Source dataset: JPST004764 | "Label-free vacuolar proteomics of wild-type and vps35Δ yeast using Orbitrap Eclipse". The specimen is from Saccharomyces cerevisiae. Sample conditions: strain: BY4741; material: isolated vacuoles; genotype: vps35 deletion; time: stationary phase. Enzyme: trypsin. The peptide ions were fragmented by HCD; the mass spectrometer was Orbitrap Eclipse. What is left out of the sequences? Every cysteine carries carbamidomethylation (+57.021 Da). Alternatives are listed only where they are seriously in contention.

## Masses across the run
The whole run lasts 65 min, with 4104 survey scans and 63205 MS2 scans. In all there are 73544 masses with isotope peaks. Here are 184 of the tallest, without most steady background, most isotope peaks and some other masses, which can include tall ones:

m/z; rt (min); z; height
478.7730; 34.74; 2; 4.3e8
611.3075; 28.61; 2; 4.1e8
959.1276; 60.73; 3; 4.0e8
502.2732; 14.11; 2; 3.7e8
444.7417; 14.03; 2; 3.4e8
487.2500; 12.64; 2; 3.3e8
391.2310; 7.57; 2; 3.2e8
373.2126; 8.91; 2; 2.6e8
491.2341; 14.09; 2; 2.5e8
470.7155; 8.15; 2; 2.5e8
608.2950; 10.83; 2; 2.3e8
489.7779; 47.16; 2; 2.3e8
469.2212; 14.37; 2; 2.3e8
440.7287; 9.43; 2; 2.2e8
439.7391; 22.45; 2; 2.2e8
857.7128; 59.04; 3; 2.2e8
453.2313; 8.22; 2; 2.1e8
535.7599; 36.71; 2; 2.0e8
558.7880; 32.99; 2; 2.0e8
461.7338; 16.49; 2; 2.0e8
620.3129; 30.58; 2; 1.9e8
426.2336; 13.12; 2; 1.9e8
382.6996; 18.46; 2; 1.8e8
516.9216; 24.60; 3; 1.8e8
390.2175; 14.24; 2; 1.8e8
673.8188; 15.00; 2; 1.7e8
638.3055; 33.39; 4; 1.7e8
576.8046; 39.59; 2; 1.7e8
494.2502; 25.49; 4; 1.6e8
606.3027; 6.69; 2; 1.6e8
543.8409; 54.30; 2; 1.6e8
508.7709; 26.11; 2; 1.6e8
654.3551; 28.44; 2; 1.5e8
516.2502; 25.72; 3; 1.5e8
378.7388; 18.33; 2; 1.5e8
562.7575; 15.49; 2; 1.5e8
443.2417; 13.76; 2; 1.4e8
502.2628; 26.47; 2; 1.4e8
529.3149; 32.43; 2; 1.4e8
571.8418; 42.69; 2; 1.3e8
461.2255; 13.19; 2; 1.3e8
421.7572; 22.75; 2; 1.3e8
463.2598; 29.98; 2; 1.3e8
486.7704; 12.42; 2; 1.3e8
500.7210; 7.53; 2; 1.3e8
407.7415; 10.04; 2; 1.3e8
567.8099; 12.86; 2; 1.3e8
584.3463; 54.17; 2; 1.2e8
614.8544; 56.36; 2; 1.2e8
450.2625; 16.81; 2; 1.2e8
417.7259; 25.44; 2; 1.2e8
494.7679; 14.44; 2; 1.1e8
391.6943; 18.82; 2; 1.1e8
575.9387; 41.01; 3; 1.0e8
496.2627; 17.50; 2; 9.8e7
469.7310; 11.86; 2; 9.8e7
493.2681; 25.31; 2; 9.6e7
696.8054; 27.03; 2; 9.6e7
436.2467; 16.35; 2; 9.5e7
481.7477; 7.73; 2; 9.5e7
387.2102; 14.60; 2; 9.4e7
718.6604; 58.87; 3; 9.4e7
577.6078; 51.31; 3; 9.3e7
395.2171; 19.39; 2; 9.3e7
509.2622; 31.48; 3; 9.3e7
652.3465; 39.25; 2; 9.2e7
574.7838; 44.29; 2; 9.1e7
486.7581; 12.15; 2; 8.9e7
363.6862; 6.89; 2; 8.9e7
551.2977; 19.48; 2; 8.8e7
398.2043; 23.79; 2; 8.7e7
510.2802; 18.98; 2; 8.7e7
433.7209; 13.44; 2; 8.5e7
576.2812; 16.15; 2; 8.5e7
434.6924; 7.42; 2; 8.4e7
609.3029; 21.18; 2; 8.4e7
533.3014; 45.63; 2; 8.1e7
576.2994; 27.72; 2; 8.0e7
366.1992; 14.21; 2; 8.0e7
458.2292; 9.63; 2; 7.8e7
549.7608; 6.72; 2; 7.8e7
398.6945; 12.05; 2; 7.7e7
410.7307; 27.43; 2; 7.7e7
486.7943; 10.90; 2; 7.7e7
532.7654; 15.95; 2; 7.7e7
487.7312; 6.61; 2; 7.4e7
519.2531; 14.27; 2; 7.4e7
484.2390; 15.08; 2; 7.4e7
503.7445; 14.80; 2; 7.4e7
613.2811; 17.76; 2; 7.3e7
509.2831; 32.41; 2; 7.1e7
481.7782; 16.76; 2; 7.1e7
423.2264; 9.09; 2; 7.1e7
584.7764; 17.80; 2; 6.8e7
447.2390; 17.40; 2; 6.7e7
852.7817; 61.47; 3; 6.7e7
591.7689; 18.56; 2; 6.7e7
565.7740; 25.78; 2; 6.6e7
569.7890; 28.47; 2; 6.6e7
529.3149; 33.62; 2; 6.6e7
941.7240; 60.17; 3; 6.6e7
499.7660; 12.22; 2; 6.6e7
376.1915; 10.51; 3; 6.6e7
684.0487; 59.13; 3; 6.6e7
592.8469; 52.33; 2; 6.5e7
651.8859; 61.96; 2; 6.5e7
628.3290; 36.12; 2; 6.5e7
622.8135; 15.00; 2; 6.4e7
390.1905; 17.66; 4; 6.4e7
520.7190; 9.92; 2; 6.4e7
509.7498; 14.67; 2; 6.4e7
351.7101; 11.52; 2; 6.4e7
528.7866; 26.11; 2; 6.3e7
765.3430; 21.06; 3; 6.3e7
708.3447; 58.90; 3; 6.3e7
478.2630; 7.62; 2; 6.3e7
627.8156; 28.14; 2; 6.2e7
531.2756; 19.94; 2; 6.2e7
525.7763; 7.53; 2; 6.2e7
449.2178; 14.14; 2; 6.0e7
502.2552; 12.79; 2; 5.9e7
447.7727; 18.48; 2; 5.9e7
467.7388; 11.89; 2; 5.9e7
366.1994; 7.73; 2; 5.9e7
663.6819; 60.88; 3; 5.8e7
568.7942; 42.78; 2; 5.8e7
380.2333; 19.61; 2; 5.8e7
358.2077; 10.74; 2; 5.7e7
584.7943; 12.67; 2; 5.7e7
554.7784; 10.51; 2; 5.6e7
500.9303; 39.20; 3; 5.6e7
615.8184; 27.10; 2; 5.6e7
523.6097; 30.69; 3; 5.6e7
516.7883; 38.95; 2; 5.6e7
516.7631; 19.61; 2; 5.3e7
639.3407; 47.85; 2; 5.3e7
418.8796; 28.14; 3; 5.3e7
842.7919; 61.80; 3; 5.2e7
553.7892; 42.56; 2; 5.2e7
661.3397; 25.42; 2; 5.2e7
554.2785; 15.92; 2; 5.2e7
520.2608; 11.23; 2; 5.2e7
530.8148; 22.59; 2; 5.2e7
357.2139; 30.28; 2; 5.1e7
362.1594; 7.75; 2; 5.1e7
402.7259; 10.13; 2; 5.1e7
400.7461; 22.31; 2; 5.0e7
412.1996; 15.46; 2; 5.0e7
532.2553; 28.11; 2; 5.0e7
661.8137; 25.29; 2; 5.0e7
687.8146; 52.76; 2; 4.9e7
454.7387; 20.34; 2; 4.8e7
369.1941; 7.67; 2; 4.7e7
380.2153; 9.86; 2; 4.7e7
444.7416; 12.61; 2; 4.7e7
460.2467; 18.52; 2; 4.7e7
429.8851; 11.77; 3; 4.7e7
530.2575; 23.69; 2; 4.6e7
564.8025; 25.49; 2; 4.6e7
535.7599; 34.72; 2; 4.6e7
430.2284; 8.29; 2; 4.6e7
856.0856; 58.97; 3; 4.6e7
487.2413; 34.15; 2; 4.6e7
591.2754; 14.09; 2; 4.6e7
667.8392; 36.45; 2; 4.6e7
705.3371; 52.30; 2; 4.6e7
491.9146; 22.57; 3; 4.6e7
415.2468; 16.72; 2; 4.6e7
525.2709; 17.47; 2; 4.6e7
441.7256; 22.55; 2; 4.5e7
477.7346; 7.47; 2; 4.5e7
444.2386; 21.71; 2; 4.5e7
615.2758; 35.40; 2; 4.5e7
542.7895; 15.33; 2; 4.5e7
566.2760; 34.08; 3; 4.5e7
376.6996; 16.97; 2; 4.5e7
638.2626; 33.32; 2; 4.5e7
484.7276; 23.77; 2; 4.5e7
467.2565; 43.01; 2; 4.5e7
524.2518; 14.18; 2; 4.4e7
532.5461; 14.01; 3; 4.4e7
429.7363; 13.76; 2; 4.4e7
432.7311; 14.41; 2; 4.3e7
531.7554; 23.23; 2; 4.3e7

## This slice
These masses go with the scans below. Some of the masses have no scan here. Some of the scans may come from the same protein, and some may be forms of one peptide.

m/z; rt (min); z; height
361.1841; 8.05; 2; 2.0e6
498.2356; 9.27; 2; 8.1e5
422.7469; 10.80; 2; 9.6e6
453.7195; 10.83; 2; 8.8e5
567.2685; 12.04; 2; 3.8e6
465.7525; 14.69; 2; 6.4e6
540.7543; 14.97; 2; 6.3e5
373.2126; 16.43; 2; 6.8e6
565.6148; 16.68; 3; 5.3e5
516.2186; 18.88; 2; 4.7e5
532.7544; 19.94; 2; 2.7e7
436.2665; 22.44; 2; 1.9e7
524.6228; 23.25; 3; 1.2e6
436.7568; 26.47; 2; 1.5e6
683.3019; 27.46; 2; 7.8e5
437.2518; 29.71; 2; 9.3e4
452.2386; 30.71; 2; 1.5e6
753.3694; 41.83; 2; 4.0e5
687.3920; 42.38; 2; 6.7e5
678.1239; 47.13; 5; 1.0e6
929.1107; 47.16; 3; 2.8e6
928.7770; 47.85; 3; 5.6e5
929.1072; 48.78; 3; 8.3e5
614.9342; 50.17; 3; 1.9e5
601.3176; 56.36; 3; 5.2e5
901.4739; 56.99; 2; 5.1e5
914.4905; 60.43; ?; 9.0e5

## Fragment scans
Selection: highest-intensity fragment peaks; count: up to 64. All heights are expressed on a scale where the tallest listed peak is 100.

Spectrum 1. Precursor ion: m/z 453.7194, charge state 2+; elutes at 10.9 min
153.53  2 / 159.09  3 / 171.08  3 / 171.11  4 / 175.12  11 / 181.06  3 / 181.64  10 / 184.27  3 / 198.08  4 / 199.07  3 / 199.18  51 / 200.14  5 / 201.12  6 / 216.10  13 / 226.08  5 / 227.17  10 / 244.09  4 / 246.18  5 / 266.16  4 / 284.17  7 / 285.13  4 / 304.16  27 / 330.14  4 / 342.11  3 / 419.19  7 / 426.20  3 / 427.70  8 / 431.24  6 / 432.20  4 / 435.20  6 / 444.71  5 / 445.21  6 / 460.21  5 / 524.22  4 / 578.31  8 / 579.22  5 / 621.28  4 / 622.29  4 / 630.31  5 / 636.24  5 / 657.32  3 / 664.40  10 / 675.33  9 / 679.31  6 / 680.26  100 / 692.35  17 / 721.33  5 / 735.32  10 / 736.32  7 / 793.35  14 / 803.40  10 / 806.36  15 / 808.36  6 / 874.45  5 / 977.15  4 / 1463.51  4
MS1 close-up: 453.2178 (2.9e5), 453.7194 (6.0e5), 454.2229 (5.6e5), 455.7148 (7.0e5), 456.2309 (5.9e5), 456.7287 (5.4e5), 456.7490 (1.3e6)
Plausible peptides:
1) LITCDER (confidence 99%)
Fragment ions:
| m/z | ion |
|---|---|
| 175.12 | y1 +R |
| 304.16 | y2 +E |
| 419.19 | y3 +D |
| 579.22 | y4 +C |
| 680.26 | y5 +T |
| 793.35 | y6 +I |
| 227.17 | b2 +LI |
| 199.18 | a2 |
| 444.71 | p-18(2+) |

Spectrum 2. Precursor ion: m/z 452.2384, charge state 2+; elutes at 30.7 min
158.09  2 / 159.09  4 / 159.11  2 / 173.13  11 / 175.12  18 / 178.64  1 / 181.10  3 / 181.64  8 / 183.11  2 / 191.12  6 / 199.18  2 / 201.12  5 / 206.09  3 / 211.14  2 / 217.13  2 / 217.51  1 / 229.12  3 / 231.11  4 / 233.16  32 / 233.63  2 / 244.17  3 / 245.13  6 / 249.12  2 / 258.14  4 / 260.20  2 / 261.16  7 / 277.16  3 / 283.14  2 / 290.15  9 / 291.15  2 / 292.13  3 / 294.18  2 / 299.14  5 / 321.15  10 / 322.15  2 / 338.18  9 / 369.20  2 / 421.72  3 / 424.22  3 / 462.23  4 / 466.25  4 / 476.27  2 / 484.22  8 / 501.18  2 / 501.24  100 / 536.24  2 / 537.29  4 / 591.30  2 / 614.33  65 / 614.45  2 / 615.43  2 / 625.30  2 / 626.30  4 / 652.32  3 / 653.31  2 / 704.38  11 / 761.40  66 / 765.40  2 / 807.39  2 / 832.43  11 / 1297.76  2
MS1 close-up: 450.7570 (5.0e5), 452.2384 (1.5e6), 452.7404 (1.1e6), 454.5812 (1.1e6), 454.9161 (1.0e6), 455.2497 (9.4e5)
Plausible peptides:
1) AAFIYYR (confidence 99%)
Fragment ions:
| m/z | ion |
|---|---|
| 175.12 | y1 +R |
| 338.18 | y2 +Y |
| 501.24 | y3 +Y |
| 614.33 | y4 +I |
| 761.40 | y5 +F |
| 832.43 | y6 +A |
| 290.15 | b3 +AAF |
| 158.09 | y1-17 |
| 321.15 | y2-17 |
| 484.22 | y3-17 |
| 233.16 | int(FI-28) |
| 261.16 | int(FI) |
| 277.16 | int(IY) |
| 424.22 | int(FIY) |

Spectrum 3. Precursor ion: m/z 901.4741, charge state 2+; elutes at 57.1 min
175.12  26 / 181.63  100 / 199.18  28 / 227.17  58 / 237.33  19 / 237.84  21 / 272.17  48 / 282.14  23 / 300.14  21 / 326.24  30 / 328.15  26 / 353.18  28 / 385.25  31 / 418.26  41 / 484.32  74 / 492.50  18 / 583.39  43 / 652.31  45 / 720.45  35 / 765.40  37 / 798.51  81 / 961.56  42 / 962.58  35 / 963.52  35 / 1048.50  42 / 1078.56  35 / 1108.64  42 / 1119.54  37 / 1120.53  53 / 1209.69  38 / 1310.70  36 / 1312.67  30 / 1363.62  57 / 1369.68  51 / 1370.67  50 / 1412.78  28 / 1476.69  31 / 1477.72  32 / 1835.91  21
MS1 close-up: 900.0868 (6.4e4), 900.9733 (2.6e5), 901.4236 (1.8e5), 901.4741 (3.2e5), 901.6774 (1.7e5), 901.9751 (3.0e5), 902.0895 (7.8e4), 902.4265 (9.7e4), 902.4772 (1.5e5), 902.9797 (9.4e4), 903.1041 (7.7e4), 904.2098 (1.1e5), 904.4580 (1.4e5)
Plausible peptides:
1) ILVLDEATAAVDVETDK (confidence 90%)
Fragment ions:
| m/z | ion |
|---|---|
| 1048.50 | y10 |
| 1119.54 | y11 +A |
| 1476.69 | y14 +LDE |
| 227.17 | b2 +IL |
| 326.24 | b3 +V |
| 1310.70 | b13 |
| 199.18 | a2 |

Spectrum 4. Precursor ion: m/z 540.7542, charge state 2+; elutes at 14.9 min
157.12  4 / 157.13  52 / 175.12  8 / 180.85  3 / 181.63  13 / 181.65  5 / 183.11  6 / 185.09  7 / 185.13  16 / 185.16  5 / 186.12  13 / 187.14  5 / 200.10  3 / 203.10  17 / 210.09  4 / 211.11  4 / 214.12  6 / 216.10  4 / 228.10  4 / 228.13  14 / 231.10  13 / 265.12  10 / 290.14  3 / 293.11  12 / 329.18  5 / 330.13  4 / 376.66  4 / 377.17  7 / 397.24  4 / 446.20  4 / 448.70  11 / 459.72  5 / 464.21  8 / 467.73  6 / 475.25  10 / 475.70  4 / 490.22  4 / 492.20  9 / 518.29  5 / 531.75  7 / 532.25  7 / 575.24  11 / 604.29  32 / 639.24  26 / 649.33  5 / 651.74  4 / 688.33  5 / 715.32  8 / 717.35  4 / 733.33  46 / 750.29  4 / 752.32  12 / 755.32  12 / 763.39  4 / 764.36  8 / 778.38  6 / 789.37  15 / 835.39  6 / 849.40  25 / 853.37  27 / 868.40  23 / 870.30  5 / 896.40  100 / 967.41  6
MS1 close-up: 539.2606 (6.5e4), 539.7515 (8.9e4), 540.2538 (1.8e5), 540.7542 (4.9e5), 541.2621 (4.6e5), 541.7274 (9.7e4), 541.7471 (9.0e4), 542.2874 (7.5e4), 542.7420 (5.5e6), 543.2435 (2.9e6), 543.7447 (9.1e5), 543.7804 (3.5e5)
Plausible peptides:
1) LNTIM[Oxidation]DSDR (confidence 99%)
Fragment ions:
| m/z | ion |
|---|---|
| 175.12 | y1 +R |
| 290.14 | y2 +D |
| 377.17 | y3 +S |
| 492.20 | y4 +D |
| 639.24 | y5 +M[Oxidation] |
| 752.32 | y6 +I |
| 376.66 | y6(2+) |
| 853.37 | y7 +T |
| 967.41 | y8 +N |
| 228.13 | b2 +LN |
| 329.18 | b3 +T |
| 575.24 | y5-64 |
| 688.33 | y6-64 |
| 789.37 | y7-64 |
| 475.70 | y8-17(2+) |
| 211.11 | b2-17 |
| 531.75 | p-18(2+) |
| 532.25 | p-18(2+) isotope |

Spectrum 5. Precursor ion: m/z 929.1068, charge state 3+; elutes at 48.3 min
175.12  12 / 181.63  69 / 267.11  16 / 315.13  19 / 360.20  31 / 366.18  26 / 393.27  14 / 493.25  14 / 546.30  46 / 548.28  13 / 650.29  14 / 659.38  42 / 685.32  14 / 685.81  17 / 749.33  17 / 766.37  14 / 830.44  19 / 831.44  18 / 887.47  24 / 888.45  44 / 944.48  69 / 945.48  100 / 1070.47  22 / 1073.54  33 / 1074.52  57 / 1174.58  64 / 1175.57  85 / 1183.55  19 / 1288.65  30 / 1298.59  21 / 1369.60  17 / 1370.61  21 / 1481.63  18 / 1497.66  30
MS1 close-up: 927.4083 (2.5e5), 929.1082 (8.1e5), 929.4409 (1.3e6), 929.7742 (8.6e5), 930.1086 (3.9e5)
Plausible peptides:
1) EHVLSMSNDGLDAQLTEGGGN[Deamidated]LSVGQR (confidence 90%)
Fragment ions:
| m/z | ion |
|---|---|
| 175.12 | y1 +R |
| 360.20 | y3 +GQ |
| 546.30 | y5 +SV |
| 659.38 | y6 +L |
| 831.44 | y8 +GN[Deamidated] |
| 888.45 | y9 +G |
| 945.48 | y10 +G |
| 1074.52 | y11 +E |
| 1175.57 | y12 +T |
| 1288.65 | y13 +L |
| 267.11 | b2 +EH |
| 366.18 | b3 +V |
| 1070.47 | b10 |
| 1183.55 | b11 +L |
| 1298.59 | b12 +D |
| 1369.60 | b13 +A |
| 1497.66 | b14 +Q |
| 749.33 | b14(2+) |
| 548.28 | b5-18 |
| 766.37 | b7-18 |
| 315.13 | int(DAQ) |
| 1370.61 | b13 isotope |

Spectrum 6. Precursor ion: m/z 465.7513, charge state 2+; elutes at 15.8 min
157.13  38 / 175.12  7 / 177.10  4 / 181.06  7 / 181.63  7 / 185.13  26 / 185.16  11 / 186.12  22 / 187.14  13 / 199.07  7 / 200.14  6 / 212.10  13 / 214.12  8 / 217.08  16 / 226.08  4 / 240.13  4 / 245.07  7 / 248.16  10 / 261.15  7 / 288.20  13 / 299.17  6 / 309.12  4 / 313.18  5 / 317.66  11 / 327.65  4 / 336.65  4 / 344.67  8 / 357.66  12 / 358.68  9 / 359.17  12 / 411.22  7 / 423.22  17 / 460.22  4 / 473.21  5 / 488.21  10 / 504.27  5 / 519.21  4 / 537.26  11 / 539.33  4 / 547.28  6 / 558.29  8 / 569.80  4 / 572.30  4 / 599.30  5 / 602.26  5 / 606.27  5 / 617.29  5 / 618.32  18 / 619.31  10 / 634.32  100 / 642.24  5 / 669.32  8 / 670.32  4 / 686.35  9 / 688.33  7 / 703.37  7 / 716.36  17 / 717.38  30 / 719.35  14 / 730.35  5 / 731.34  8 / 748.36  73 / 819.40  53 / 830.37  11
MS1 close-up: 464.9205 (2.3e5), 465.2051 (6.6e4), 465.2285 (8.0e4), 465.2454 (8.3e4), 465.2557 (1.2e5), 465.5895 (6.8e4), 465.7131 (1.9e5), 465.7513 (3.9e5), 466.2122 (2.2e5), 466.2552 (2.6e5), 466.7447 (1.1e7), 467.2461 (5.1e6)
Plausible peptides: no reliable match
Part of the spectrum fits: LANPNFEK, charge 2, m/z 466.74; its peaks: b2 185.13, b3 299.17, y3 423.22, y4 537.26, y5 634.32, y6 748.36, y7 819.40

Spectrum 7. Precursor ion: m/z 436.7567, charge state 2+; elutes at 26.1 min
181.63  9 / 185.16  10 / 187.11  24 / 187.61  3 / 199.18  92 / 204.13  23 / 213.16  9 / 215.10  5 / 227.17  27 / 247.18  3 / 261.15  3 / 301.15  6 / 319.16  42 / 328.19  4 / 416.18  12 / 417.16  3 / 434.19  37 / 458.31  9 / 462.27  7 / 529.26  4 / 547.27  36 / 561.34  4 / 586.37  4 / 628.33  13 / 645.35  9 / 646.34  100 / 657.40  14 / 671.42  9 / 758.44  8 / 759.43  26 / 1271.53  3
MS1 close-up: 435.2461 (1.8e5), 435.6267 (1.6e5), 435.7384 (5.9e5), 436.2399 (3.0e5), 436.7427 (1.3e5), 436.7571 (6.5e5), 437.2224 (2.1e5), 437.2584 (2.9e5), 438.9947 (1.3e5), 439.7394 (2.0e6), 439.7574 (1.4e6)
Plausible peptides:
1) IIVLDN[Deamidated]GK (confidence 99%)
Fragment ions:
| m/z | ion |
|---|---|
| 204.13 | y2 +GK |
| 319.16 | y3 +N[Deamidated] |
| 434.19 | y4 +D |
| 547.27 | y5 +L |
| 646.34 | y6 +V |
| 759.43 | y7 +I |
| 227.17 | b2 +II |
| 187.11 | y2-17 |
| 301.15 | y3-18 |
| 416.18 | y4-18 |
| 417.16 | y4-17 |
| 529.26 | y5-18 |
| 628.33 | y6-18 |
| 199.18 | a2 |
| 185.16 | int(IV-28) |
| 213.16 | int(IV) |
| 328.19 | int(VLD) |

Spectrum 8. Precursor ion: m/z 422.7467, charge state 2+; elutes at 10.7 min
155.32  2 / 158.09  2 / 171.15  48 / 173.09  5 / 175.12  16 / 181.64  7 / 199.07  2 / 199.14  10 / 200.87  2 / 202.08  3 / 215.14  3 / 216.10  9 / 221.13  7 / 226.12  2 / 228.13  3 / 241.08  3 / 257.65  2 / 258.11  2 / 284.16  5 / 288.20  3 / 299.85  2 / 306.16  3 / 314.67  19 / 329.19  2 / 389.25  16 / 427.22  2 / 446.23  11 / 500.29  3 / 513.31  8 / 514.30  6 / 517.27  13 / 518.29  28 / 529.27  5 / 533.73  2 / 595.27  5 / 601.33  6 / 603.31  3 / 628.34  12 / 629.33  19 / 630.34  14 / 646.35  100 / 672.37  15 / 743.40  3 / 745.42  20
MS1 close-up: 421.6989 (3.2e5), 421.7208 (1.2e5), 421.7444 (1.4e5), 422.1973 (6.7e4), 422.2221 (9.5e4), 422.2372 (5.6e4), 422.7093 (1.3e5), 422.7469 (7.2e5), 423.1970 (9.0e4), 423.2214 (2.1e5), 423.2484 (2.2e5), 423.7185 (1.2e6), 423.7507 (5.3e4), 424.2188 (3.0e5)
Plausible peptides:
1) VVQETIR (confidence 99%)
Fragment ions:
| m/z | ion |
|---|---|
| 175.12 | y1 +R |
| 288.20 | y2 +I |
| 389.25 | y3 +T |
| 518.29 | y4 +E |
| 646.35 | y5 +Q |
| 745.42 | y6 +V |
| 199.14 | b2 +VV |
| 158.09 | y1-17 |
| 500.29 | y4-18 |
| 628.34 | y5-18 |
| 629.33 | y5-17 |
| 314.67 | y5-18(2+) |
| 171.15 | a2 |
| 215.14 | int(TI) |
| 228.13 | int(VQ) |
| 258.11 | int(QE) |
Probably mixed in: TAASPIER, charge 2, m/z 422.73; its peaks: b2 173.09, y4 514.30, y5 601.33, y6 672.37, y7 743.40

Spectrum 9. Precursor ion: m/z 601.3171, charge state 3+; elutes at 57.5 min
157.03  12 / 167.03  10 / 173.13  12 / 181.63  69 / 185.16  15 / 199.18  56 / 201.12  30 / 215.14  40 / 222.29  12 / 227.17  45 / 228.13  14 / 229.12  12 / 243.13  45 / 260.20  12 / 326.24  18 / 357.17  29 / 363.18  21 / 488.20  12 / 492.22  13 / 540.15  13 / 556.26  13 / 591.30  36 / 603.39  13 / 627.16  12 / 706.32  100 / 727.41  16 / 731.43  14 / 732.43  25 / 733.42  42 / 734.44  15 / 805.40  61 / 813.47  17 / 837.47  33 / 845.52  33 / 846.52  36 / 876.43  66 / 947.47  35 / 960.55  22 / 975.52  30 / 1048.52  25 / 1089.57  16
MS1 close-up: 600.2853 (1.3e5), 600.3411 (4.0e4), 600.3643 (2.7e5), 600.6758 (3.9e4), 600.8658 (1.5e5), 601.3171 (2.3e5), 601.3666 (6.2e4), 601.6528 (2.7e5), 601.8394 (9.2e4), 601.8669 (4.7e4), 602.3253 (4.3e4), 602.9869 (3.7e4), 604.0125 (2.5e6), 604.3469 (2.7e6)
The same neutral mass as scan 3, in a different charge state and at about the same time. The peaks in common include scan 3's b2, b3 and y10.
Plausible peptides:
1) ILVLDEATAAVDVETDK (confidence 99%)
Fragment ions:
| m/z | ion |
|---|---|
| 363.18 | y3 +TDK |
| 492.22 | y4 +E |
| 591.30 | y5 +V |
| 706.32 | y6 +D |
| 805.40 | y7 +V |
| 876.43 | y8 +A |
| 947.47 | y9 +A |
| 1048.52 | y10 +T |
| 227.17 | b2 +IL |
| 326.24 | b3 +V |
| 837.47 | b8-18 |
| 199.18 | a2 |
| 201.12 | int(LD-28) |
| 229.12 | int(LD) |
| 357.17 | int(AAVD) |

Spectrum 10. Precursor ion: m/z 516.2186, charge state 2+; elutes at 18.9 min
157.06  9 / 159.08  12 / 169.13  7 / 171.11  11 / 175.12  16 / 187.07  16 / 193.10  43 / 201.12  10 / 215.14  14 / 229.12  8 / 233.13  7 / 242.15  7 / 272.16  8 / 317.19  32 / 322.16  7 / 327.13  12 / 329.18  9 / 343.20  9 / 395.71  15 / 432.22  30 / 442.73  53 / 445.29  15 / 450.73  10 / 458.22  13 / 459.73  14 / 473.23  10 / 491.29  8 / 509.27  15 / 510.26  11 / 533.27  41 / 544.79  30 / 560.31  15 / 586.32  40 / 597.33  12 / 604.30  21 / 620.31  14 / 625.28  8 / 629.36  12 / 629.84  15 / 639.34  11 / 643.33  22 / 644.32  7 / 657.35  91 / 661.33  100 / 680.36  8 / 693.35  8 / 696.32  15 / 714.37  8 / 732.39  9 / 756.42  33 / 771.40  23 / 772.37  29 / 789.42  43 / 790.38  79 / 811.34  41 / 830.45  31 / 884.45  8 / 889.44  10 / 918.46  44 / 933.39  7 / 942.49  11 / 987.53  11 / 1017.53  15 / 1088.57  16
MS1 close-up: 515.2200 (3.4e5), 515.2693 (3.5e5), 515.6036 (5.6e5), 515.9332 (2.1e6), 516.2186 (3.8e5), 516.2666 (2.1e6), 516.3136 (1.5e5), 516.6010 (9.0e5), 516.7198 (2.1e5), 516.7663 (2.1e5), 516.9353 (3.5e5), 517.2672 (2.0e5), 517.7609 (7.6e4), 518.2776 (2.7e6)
Plausible peptides:
1) GYDADFSEK (confidence 90%)
Fragment ions:
| m/z | ion |
|---|---|
| 510.26 | y4 |
| 625.28 | y5 +D |
| 696.32 | y6 +A |
| 811.34 | y7 +D |
| 193.10 | a2 |

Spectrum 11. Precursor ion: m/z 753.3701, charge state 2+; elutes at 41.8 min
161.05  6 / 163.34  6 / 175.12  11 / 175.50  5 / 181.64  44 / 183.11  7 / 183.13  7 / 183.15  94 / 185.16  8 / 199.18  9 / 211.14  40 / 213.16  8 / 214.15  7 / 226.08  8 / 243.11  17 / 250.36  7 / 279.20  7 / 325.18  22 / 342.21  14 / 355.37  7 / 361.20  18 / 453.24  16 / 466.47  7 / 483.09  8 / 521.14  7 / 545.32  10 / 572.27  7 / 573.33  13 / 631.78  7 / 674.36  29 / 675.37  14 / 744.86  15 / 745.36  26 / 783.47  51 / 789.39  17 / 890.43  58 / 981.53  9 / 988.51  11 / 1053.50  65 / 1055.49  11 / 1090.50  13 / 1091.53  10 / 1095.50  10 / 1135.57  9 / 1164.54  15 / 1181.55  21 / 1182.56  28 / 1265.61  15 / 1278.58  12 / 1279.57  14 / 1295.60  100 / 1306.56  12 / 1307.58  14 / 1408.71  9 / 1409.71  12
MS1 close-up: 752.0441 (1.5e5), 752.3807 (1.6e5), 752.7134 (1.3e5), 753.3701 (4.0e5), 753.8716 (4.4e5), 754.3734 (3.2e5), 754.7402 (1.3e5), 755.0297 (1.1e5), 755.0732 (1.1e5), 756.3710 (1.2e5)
Plausible peptides:
1) PINQYTDEAIWR (confidence 99%)
Fragment ions:
| m/z | ion |
|---|---|
| 175.12 | y1 +R |
| 361.20 | y2 +W |
| 545.32 | y4 +AI |
| 674.36 | y5 +E |
| 789.39 | y6 +D |
| 890.43 | y7 +T |
| 1053.50 | y8 +Y |
| 1181.55 | y9 +Q |
| 1295.60 | y10 +N |
| 211.14 | b2 +PI |
| 325.18 | b3 +N |
| 453.24 | b4 +Q |
| 1164.54 | y9-17 |
| 1278.58 | y10-17 |
| 183.15 | a2 |
| 744.86 | p-17(2+) |
| 243.11 | int(NQ) |
| 745.36 | p-17(2+) isotope |
| 1182.56 | y9 isotope |

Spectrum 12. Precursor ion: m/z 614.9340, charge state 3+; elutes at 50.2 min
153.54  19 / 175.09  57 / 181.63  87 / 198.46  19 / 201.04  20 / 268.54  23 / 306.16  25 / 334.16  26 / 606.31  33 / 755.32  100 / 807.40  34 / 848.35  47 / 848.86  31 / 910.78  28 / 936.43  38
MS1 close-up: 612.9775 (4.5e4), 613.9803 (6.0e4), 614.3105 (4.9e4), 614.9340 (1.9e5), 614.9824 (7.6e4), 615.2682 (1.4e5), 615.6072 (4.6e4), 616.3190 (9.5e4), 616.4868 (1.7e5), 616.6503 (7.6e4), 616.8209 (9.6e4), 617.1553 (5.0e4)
Plausible peptides:
1) FWSFDSHESNWCLK (confidence 90%)
Fragment ions:
| m/z | ion |
|---|---|
| 606.31 | y4 |
| 807.40 | y6 +SN |
| 936.43 | y7 +E |
| 755.32 | y12(2+) |
| 334.16 | b2 +FW |
| 306.16 | a2 |

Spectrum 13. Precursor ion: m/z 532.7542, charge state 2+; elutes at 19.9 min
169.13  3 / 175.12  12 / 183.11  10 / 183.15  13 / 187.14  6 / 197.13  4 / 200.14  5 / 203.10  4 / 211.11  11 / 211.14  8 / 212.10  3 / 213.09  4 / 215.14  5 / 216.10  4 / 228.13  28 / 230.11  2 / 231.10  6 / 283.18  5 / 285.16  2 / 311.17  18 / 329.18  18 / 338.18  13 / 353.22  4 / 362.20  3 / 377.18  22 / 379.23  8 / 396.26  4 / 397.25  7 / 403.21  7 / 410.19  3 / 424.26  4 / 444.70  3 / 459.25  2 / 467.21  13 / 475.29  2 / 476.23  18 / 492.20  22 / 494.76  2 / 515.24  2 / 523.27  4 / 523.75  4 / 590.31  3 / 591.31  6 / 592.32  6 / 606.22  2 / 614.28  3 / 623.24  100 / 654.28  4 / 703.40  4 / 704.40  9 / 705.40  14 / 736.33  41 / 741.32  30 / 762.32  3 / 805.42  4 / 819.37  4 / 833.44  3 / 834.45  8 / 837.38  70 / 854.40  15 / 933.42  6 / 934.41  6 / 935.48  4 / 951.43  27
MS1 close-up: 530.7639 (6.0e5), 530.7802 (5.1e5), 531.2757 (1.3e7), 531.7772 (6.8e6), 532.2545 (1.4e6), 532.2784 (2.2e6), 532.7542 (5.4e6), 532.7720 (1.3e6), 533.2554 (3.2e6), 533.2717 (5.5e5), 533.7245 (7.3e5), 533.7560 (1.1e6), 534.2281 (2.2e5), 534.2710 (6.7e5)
Relative to scan 4, the neutral mass is about 16.00 Da lighter. Shared peaks include that scan's b2, b3, y1, y3 and y4. Moved by the same mass: that scan's y5 to 623.24, y6 to 736.33, y7 to 837.38, y8 to 951.43.
Plausible peptides:
1) LNTIMDSDR (confidence 99%)
Fragment ions:
| m/z | ion |
|---|---|
| 175.12 | y1 +R |
| 377.18 | y3 +SD |
| 492.20 | y4 +D |
| 623.24 | y5 +M |
| 736.33 | y6 +I |
| 837.38 | y7 +T |
| 951.43 | y8 +N |
| 228.13 | b2 +LN |
| 329.18 | b3 +T |
| 606.22 | y5-17 |
| 819.37 | y7-18 |
| 410.19 | y7-18(2+) |
| 467.21 | y8-18(2+) |
| 211.11 | b2-17 |
| 311.17 | b3-18 |
| 424.26 | b4-18 |
| 200.14 | a2 |
| 523.75 | p-18(2+) |
| 187.14 | int(TI-28) |
| 197.13 | int(TI-18) |
| 215.14 | int(TI) |
| 216.10 | int(NT) |
Probably mixed in: GATEIDLNTK, charge 2, m/z 531.28; its peaks: b3 230.11, y3 362.20, y4 475.29, y5 590.31, y6 703.40

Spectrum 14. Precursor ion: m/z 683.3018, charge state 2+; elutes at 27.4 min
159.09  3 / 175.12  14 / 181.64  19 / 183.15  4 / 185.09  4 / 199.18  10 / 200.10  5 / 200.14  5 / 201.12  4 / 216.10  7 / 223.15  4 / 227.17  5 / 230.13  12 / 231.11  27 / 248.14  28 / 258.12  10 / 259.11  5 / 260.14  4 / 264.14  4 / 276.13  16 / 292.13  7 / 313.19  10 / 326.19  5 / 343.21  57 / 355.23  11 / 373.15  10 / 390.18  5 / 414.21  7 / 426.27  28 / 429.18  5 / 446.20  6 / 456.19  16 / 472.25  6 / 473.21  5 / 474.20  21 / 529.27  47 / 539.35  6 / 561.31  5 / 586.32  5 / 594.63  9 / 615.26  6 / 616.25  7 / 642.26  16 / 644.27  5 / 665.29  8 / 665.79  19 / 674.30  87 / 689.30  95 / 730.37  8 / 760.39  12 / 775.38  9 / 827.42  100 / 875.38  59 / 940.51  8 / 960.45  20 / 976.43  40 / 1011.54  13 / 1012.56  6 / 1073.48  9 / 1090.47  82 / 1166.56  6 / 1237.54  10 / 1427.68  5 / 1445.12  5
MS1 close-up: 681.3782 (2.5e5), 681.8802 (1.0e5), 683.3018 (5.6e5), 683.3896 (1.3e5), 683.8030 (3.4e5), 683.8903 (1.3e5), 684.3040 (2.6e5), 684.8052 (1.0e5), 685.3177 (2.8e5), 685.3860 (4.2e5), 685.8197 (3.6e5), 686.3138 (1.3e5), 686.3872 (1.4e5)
Plausible peptides:
1) QFNTWCGEPAR (confidence 99%)
Fragment ions:
| m/z | ion |
|---|---|
| 175.12 | y1 +R |
| 343.21 | y3 +PA |
| 472.25 | y4 +E |
| 529.27 | y5 +G |
| 689.30 | y6 +C |
| 875.38 | y7 +W |
| 976.43 | y8 +T |
| 1090.47 | y9 +N |
| 1237.54 | y10 +F |
| 276.13 | b2 +QF |
| 390.18 | b3 +N |
| 258.12 | b2-18 |
| 259.11 | b2-17 |
| 373.15 | b3-17 |
| 473.21 | b4-18 |
| 474.20 | b4-17 |
| 248.14 | a2 |
| 674.30 | p-18(2+) |
| 216.10 | int(NT) |
| 159.09 | imm. W |

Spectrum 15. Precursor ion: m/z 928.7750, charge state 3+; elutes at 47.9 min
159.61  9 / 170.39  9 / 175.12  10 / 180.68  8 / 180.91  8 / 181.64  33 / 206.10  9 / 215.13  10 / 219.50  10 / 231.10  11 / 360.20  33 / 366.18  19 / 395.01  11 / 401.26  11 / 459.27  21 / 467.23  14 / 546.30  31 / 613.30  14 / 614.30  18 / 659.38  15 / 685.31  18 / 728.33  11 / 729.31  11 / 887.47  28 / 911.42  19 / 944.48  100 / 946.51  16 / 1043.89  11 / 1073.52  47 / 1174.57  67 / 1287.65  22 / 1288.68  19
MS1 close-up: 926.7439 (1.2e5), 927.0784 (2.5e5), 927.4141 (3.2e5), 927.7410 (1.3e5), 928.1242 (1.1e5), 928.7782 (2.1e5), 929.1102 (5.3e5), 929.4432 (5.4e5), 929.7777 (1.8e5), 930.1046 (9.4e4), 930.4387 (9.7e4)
Relative to scan 5, this peptide measures about 1.00 Da lighter. Shared peaks include that scan's b3, y1, y3, y5 and y6. Shifted by that mass: scan 5's y9 to 887.47, y10 to 944.48, y11 to 1073.52, y12 to 1174.57, y13 to 1287.65.
Plausible peptides:
1) EHVLSMSNDGLDAQLTEGGGNLSVGQR (confidence 90%)
Fragment ions:
| m/z | ion |
|---|---|
| 175.12 | y1 +R |
| 360.20 | y3 +GQ |
| 459.27 | y4 +V |
| 546.30 | y5 +S |
| 659.38 | y6 +L |
| 887.47 | y9 +GGN |
| 944.48 | y10 +G |
| 1073.52 | y11 +E |
| 1174.57 | y12 +T |
| 1287.65 | y13 +L |
| 366.18 | b3 +EHV |
| 685.31 | b13(2+) |
| 231.10 | int(TE) |

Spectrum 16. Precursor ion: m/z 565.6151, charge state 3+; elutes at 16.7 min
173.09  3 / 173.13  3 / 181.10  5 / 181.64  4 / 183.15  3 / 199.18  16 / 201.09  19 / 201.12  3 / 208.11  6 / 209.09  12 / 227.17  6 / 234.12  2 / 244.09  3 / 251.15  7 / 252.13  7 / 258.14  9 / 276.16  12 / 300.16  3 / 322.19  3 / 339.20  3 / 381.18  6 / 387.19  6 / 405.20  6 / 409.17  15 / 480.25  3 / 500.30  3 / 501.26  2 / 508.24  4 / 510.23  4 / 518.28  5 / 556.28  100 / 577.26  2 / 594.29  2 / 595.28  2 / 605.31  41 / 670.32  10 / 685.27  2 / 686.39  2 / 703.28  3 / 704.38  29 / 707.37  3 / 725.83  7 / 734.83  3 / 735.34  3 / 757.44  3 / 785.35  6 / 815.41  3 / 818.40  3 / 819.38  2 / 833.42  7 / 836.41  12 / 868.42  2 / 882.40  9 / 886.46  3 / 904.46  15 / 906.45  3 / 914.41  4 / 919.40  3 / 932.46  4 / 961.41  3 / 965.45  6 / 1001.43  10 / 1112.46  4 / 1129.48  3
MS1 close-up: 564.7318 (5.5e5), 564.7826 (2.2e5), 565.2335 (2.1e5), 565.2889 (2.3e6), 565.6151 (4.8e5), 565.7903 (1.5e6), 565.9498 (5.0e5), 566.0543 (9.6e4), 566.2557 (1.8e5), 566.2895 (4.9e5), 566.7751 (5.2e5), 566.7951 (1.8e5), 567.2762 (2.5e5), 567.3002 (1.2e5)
Plausible peptides:
1) IIEPIQSEGGDNHASK (confidence 90%)
Fragment ions:
| m/z | ion |
|---|---|
| 556.28 | y5 |
| 785.35 | y8 +GGD |
| 914.41 | y9 +E |
| 1001.43 | y10 +S |
| 1129.48 | y11 +Q |
| 670.32 | y13(2+) +PI |
| 734.83 | y14(2+) +E |
| 227.17 | b2 +II |
| 1112.46 | y11-17 |
| 725.83 | y14-18(2+) |
| 199.18 | a2 |
| 244.09 | int(EGG) |
| 339.20 | int(PIQ) |
| 735.34 | y14(2+) isotope |

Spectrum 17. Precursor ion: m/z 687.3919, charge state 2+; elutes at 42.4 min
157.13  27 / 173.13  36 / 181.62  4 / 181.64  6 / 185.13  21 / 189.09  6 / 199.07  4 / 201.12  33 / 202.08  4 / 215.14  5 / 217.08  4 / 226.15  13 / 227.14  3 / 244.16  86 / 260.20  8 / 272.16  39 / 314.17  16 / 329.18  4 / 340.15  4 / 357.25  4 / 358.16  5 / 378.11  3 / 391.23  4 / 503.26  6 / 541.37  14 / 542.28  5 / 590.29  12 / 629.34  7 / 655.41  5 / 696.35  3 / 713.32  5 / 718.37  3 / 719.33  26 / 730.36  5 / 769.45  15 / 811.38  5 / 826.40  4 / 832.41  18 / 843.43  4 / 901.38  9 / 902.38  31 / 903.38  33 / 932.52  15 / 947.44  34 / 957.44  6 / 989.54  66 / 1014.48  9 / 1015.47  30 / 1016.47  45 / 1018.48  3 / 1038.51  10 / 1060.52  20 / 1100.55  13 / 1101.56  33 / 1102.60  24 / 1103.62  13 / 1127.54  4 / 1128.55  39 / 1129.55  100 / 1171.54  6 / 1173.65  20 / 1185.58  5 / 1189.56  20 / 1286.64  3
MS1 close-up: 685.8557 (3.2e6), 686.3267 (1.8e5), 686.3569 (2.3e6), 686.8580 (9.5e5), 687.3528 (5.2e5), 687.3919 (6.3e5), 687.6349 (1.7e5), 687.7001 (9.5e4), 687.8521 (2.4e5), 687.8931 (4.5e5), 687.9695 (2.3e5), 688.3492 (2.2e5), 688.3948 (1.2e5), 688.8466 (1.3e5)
Plausible peptides:
1) SIALGYNNPALIK (confidence 99%)
Fragment ions:
| m/z | ion |
|---|---|
| 260.20 | y2 +IK |
| 541.37 | y5 +PAL |
| 655.41 | y6 +N |
| 769.45 | y7 +N |
| 932.52 | y8 +Y |
| 989.54 | y9 +G |
| 1173.65 | y11 +AL |
| 201.12 | b2 +SI |
| 272.16 | b3 +A |
| 173.13 | a2 |
| 244.16 | a3 |

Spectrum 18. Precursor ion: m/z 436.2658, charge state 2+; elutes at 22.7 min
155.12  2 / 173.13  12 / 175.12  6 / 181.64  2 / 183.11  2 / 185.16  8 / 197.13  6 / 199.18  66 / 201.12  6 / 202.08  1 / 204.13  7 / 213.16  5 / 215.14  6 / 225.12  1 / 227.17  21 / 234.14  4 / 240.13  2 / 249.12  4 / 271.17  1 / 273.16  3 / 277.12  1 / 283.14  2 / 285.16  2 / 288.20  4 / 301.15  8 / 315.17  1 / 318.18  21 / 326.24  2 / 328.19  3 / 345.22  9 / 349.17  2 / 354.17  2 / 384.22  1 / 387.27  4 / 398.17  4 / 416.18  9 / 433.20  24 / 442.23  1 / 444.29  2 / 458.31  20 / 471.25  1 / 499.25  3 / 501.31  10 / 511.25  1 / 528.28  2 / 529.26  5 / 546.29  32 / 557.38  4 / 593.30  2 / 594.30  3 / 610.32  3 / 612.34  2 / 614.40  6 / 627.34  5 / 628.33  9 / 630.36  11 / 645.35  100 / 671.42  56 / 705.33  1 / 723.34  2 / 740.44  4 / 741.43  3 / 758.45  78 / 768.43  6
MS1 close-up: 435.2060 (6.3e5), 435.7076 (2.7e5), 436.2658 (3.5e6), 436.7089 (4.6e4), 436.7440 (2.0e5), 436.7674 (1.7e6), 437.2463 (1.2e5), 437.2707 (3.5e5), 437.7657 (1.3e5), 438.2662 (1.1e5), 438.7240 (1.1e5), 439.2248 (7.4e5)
Relative to scan 7, the neutral mass is about 0.98 Da lighter. Recurring here: scan 7's b2 and y2. Moved by the same mass: that scan's y3 to 318.18, y4 to 433.20, y5 to 546.29, y6 to 645.35.
Plausible peptides:
1) IIVLDNGK (confidence 99%)
Fragment ions:
| m/z | ion |
|---|---|
| 204.13 | y2 +GK |
| 318.18 | y3 +N |
| 433.20 | y4 +D |
| 546.29 | y5 +L |
| 645.35 | y6 +V |
| 227.17 | b2 +II |
| 326.24 | b3 +V |
| 301.15 | y3-17 |
| 416.18 | y4-17 |
| 528.28 | y5-18 |
| 529.26 | y5-17 |
| 627.34 | y6-18 |
| 628.33 | y6-17 |
| 740.44 | y7-18 |
| 199.18 | a2 |
| 185.16 | int(IV-28) |
| 213.16 | int(IV) |
| 328.19 | int(VLD) |
| 442.23 | int(VLDN) |

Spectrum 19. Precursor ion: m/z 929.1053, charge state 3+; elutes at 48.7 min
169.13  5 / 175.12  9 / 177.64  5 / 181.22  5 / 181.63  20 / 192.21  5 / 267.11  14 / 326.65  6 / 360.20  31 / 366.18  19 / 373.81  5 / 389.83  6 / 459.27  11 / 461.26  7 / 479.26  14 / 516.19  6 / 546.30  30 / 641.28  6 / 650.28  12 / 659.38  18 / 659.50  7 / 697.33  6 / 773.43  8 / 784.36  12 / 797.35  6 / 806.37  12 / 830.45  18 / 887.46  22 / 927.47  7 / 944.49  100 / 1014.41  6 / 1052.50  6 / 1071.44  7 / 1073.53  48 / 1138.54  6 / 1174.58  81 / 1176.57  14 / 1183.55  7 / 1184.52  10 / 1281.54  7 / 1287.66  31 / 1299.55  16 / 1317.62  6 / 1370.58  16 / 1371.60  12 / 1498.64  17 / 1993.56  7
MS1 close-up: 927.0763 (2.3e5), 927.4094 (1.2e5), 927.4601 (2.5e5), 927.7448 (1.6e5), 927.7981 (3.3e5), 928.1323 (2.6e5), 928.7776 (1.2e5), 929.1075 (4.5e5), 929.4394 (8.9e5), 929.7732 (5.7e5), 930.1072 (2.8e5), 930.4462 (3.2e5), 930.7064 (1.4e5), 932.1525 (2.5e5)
Same precursor as scan 5 and at about the same time. A modification may sit on another residue here, which would move the fragments between the two sites. Recurring here: that scan's b2, b3, y1, y3, y5 and y6.
Plausible peptides:
1) EHVLSMSN[Deamidated]DGLDAQLTEGGGNLSVGQR (confidence 95%)
Fragment ions:
| m/z | ion |
|---|---|
| 175.12 | y1 +R |
| 360.20 | y3 +GQ |
| 459.27 | y4 +V |
| 546.30 | y5 +S |
| 659.38 | y6 +L |
| 773.43 | y7 +N |
| 830.45 | y8 +G |
| 887.46 | y9 +G |
| 944.49 | y10 +G |
| 1073.53 | y11 +E |
| 1174.58 | y12 +T |
| 1287.66 | y13 +L |
| 267.11 | b2 +EH |
| 366.18 | b3 +V |
| 479.26 | b4 +L |
| 697.33 | b6 +SM |
| 784.36 | b7 +S |
| 1014.41 | b9 +N[Deamidated]D |
| 1071.44 | b10 +G |
| 1184.52 | b11 +L |
| 1299.55 | b12 +D |
| 650.28 | b12(2+) |
| 1370.58 | b13 +A |
| 1498.64 | b14 +Q |
| 806.37 | b15(2+) +L |
| 927.47 | y10-17 |
| 1281.54 | b12-18 |
| 641.28 | b12-18(2+) |
| 797.35 | b15-18(2+) |

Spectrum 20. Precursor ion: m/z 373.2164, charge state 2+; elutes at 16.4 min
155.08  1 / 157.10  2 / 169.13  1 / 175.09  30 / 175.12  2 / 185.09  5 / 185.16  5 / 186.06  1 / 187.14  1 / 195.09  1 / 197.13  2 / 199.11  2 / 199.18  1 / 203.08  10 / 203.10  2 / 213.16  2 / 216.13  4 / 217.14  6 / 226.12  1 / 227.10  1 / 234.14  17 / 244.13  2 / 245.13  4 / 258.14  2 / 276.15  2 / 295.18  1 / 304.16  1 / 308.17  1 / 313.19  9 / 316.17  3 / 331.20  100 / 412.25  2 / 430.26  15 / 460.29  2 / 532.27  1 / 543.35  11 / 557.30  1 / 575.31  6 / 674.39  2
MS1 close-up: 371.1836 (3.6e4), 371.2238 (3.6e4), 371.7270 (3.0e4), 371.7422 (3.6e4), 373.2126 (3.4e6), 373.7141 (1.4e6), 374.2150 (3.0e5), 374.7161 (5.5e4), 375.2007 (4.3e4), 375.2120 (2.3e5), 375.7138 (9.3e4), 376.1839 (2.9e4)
Plausible peptides:
1) AMLVPSK (confidence 99%)
Fragment ions:
| m/z | ion |
|---|---|
| 234.14 | y2 +SK |
| 331.20 | y3 +P |
| 430.26 | y4 +V |
| 543.35 | y5 +L |
| 674.39 | y6 +M |
| 203.08 | b2 +AM |
| 316.17 | b3 +L |
| 216.13 | y2-18 |
| 313.19 | y3-18 |
| 412.25 | y4-18 |
| 175.09 | a2 |
| 157.10 | int(PS-28) |
| 169.13 | int(VP-28) |
| 185.09 | int(PS) |
| 185.16 | int(LV-28) |
| 197.13 | int(VP) |
| 213.16 | int(LV) |
| 217.14 | int(ML-28) |
| 245.13 | int(ML) |

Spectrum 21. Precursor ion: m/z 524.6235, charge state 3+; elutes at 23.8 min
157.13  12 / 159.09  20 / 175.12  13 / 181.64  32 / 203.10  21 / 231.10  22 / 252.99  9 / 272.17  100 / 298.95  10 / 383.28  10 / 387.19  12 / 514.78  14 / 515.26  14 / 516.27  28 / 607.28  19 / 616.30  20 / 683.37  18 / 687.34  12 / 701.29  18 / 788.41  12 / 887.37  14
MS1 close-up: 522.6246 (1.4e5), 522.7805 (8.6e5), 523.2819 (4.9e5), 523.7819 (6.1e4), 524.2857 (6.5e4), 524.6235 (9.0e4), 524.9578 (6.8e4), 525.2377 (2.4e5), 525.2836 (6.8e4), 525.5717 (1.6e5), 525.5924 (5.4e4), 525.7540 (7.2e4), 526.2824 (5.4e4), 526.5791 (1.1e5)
Plausible peptides: unknown

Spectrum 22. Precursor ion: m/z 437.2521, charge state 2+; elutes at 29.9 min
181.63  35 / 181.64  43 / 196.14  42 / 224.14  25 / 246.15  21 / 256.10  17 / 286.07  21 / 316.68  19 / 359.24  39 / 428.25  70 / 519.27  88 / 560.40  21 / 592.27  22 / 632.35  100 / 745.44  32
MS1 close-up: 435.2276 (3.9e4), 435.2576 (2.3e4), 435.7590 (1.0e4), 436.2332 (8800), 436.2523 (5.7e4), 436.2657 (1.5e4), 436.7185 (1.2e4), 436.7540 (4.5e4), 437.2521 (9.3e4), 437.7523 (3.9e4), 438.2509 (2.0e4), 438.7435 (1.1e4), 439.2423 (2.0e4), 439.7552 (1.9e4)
Plausible peptides:
1) QLLCLAR (confidence 99%)
Fragment ions:
| m/z | ion |
|---|---|
| 246.15 | y2 +AR |
| 359.24 | y3 +L |
| 519.27 | y4 +C |
| 632.35 | y5 +L |
| 316.68 | y5(2+) |
| 745.44 | y6 +L |
| 224.14 | b2-18 |
| 428.25 | p-18(2+) |

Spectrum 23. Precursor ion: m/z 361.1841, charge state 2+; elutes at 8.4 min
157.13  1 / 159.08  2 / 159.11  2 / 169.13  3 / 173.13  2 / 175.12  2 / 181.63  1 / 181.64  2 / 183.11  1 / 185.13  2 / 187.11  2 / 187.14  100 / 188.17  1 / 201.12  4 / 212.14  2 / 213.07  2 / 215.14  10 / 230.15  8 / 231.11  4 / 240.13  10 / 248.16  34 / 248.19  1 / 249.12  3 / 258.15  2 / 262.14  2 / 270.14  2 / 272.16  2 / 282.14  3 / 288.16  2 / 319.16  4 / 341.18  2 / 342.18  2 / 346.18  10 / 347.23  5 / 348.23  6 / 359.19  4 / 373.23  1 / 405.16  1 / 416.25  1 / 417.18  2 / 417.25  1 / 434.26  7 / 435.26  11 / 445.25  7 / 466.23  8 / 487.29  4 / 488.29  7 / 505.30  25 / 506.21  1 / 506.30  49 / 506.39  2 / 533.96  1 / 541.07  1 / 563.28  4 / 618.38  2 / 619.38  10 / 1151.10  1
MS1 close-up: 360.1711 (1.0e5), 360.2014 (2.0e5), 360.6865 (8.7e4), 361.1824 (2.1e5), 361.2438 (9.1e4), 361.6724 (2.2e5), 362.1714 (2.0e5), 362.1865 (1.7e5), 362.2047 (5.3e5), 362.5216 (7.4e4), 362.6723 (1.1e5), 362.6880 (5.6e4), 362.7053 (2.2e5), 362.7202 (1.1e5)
Plausible peptides: unidentified

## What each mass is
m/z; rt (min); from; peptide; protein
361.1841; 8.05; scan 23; unlabelled; -
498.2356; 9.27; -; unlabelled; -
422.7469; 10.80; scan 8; VVQETIR; YCF1
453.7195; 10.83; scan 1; LITCDER; NAN1
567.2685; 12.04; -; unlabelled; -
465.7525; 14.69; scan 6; unlabelled; -
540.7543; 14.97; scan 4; LNTIM[Oxidation]DSDR; YCF1
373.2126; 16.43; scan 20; AMLVPSK; YCF1
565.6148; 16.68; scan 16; IIEPIQSEGGDNHASK; UGA1
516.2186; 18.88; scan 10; GYDADFSEK; UGA1
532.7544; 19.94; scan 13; LNTIMDSDR; YCF1
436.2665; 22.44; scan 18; IIVLDNGK; YCF1
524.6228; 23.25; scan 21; unlabelled; -
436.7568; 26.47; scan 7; IIVLDN[Deamidated]GK; YCF1
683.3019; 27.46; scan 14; QFNTWCGEPAR; UGA1
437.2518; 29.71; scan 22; QLLCLAR; YCF1 (or a close relative)
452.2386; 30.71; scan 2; AAFIYYR; UGA1
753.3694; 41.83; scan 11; PINQYTDEAIWR; YCF1
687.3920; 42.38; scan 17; SIALGYNNPALIK; UGA1
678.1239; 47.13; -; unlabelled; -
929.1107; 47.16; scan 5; EHVLSMSNDGLDAQLTEGGGN[Deamidated]LSVGQR; YCF1
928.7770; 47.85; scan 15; EHVLSMSNDGLDAQLTEGGGNLSVGQR; YCF1
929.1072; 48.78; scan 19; EHVLSMSN[Deamidated]DGLDAQLTEGGGNLSVGQR; YCF1
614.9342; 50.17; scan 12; FWSFDSHESNWCLK; NAN1
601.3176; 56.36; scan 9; ILVLDEATAAVDVETDK; YCF1
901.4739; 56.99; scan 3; ILVLDEATAAVDVETDK; YCF1
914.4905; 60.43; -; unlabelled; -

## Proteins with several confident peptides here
- Scans 1 and 12: 2 peptides of NET1-associated nuclear protein 1 (NAN1, Q02931). These scans cover residues 584-597 and 710-716 of its 896 residues.
- Scans 2, 10, 14, 16 and 17: 5 peptides of 4-aminobutyrate aminotransferase (UGA1, P17649). These scans cover residues 74-86, 145-151, 156-164, 260-275 and 348-358 of its 471 residues.
- Scans 3, 4, 5, 7, 8, 9, 11, 13, 15, 18, 19, 20 and 22: 8 peptides of Metal resistance protein YCF1 (YCF1, P39109). These scans cover residues 1369-1380, 1389-1453 and 1468-1484 of its 1515 residues. 1 of the peptides could also come from a close relative.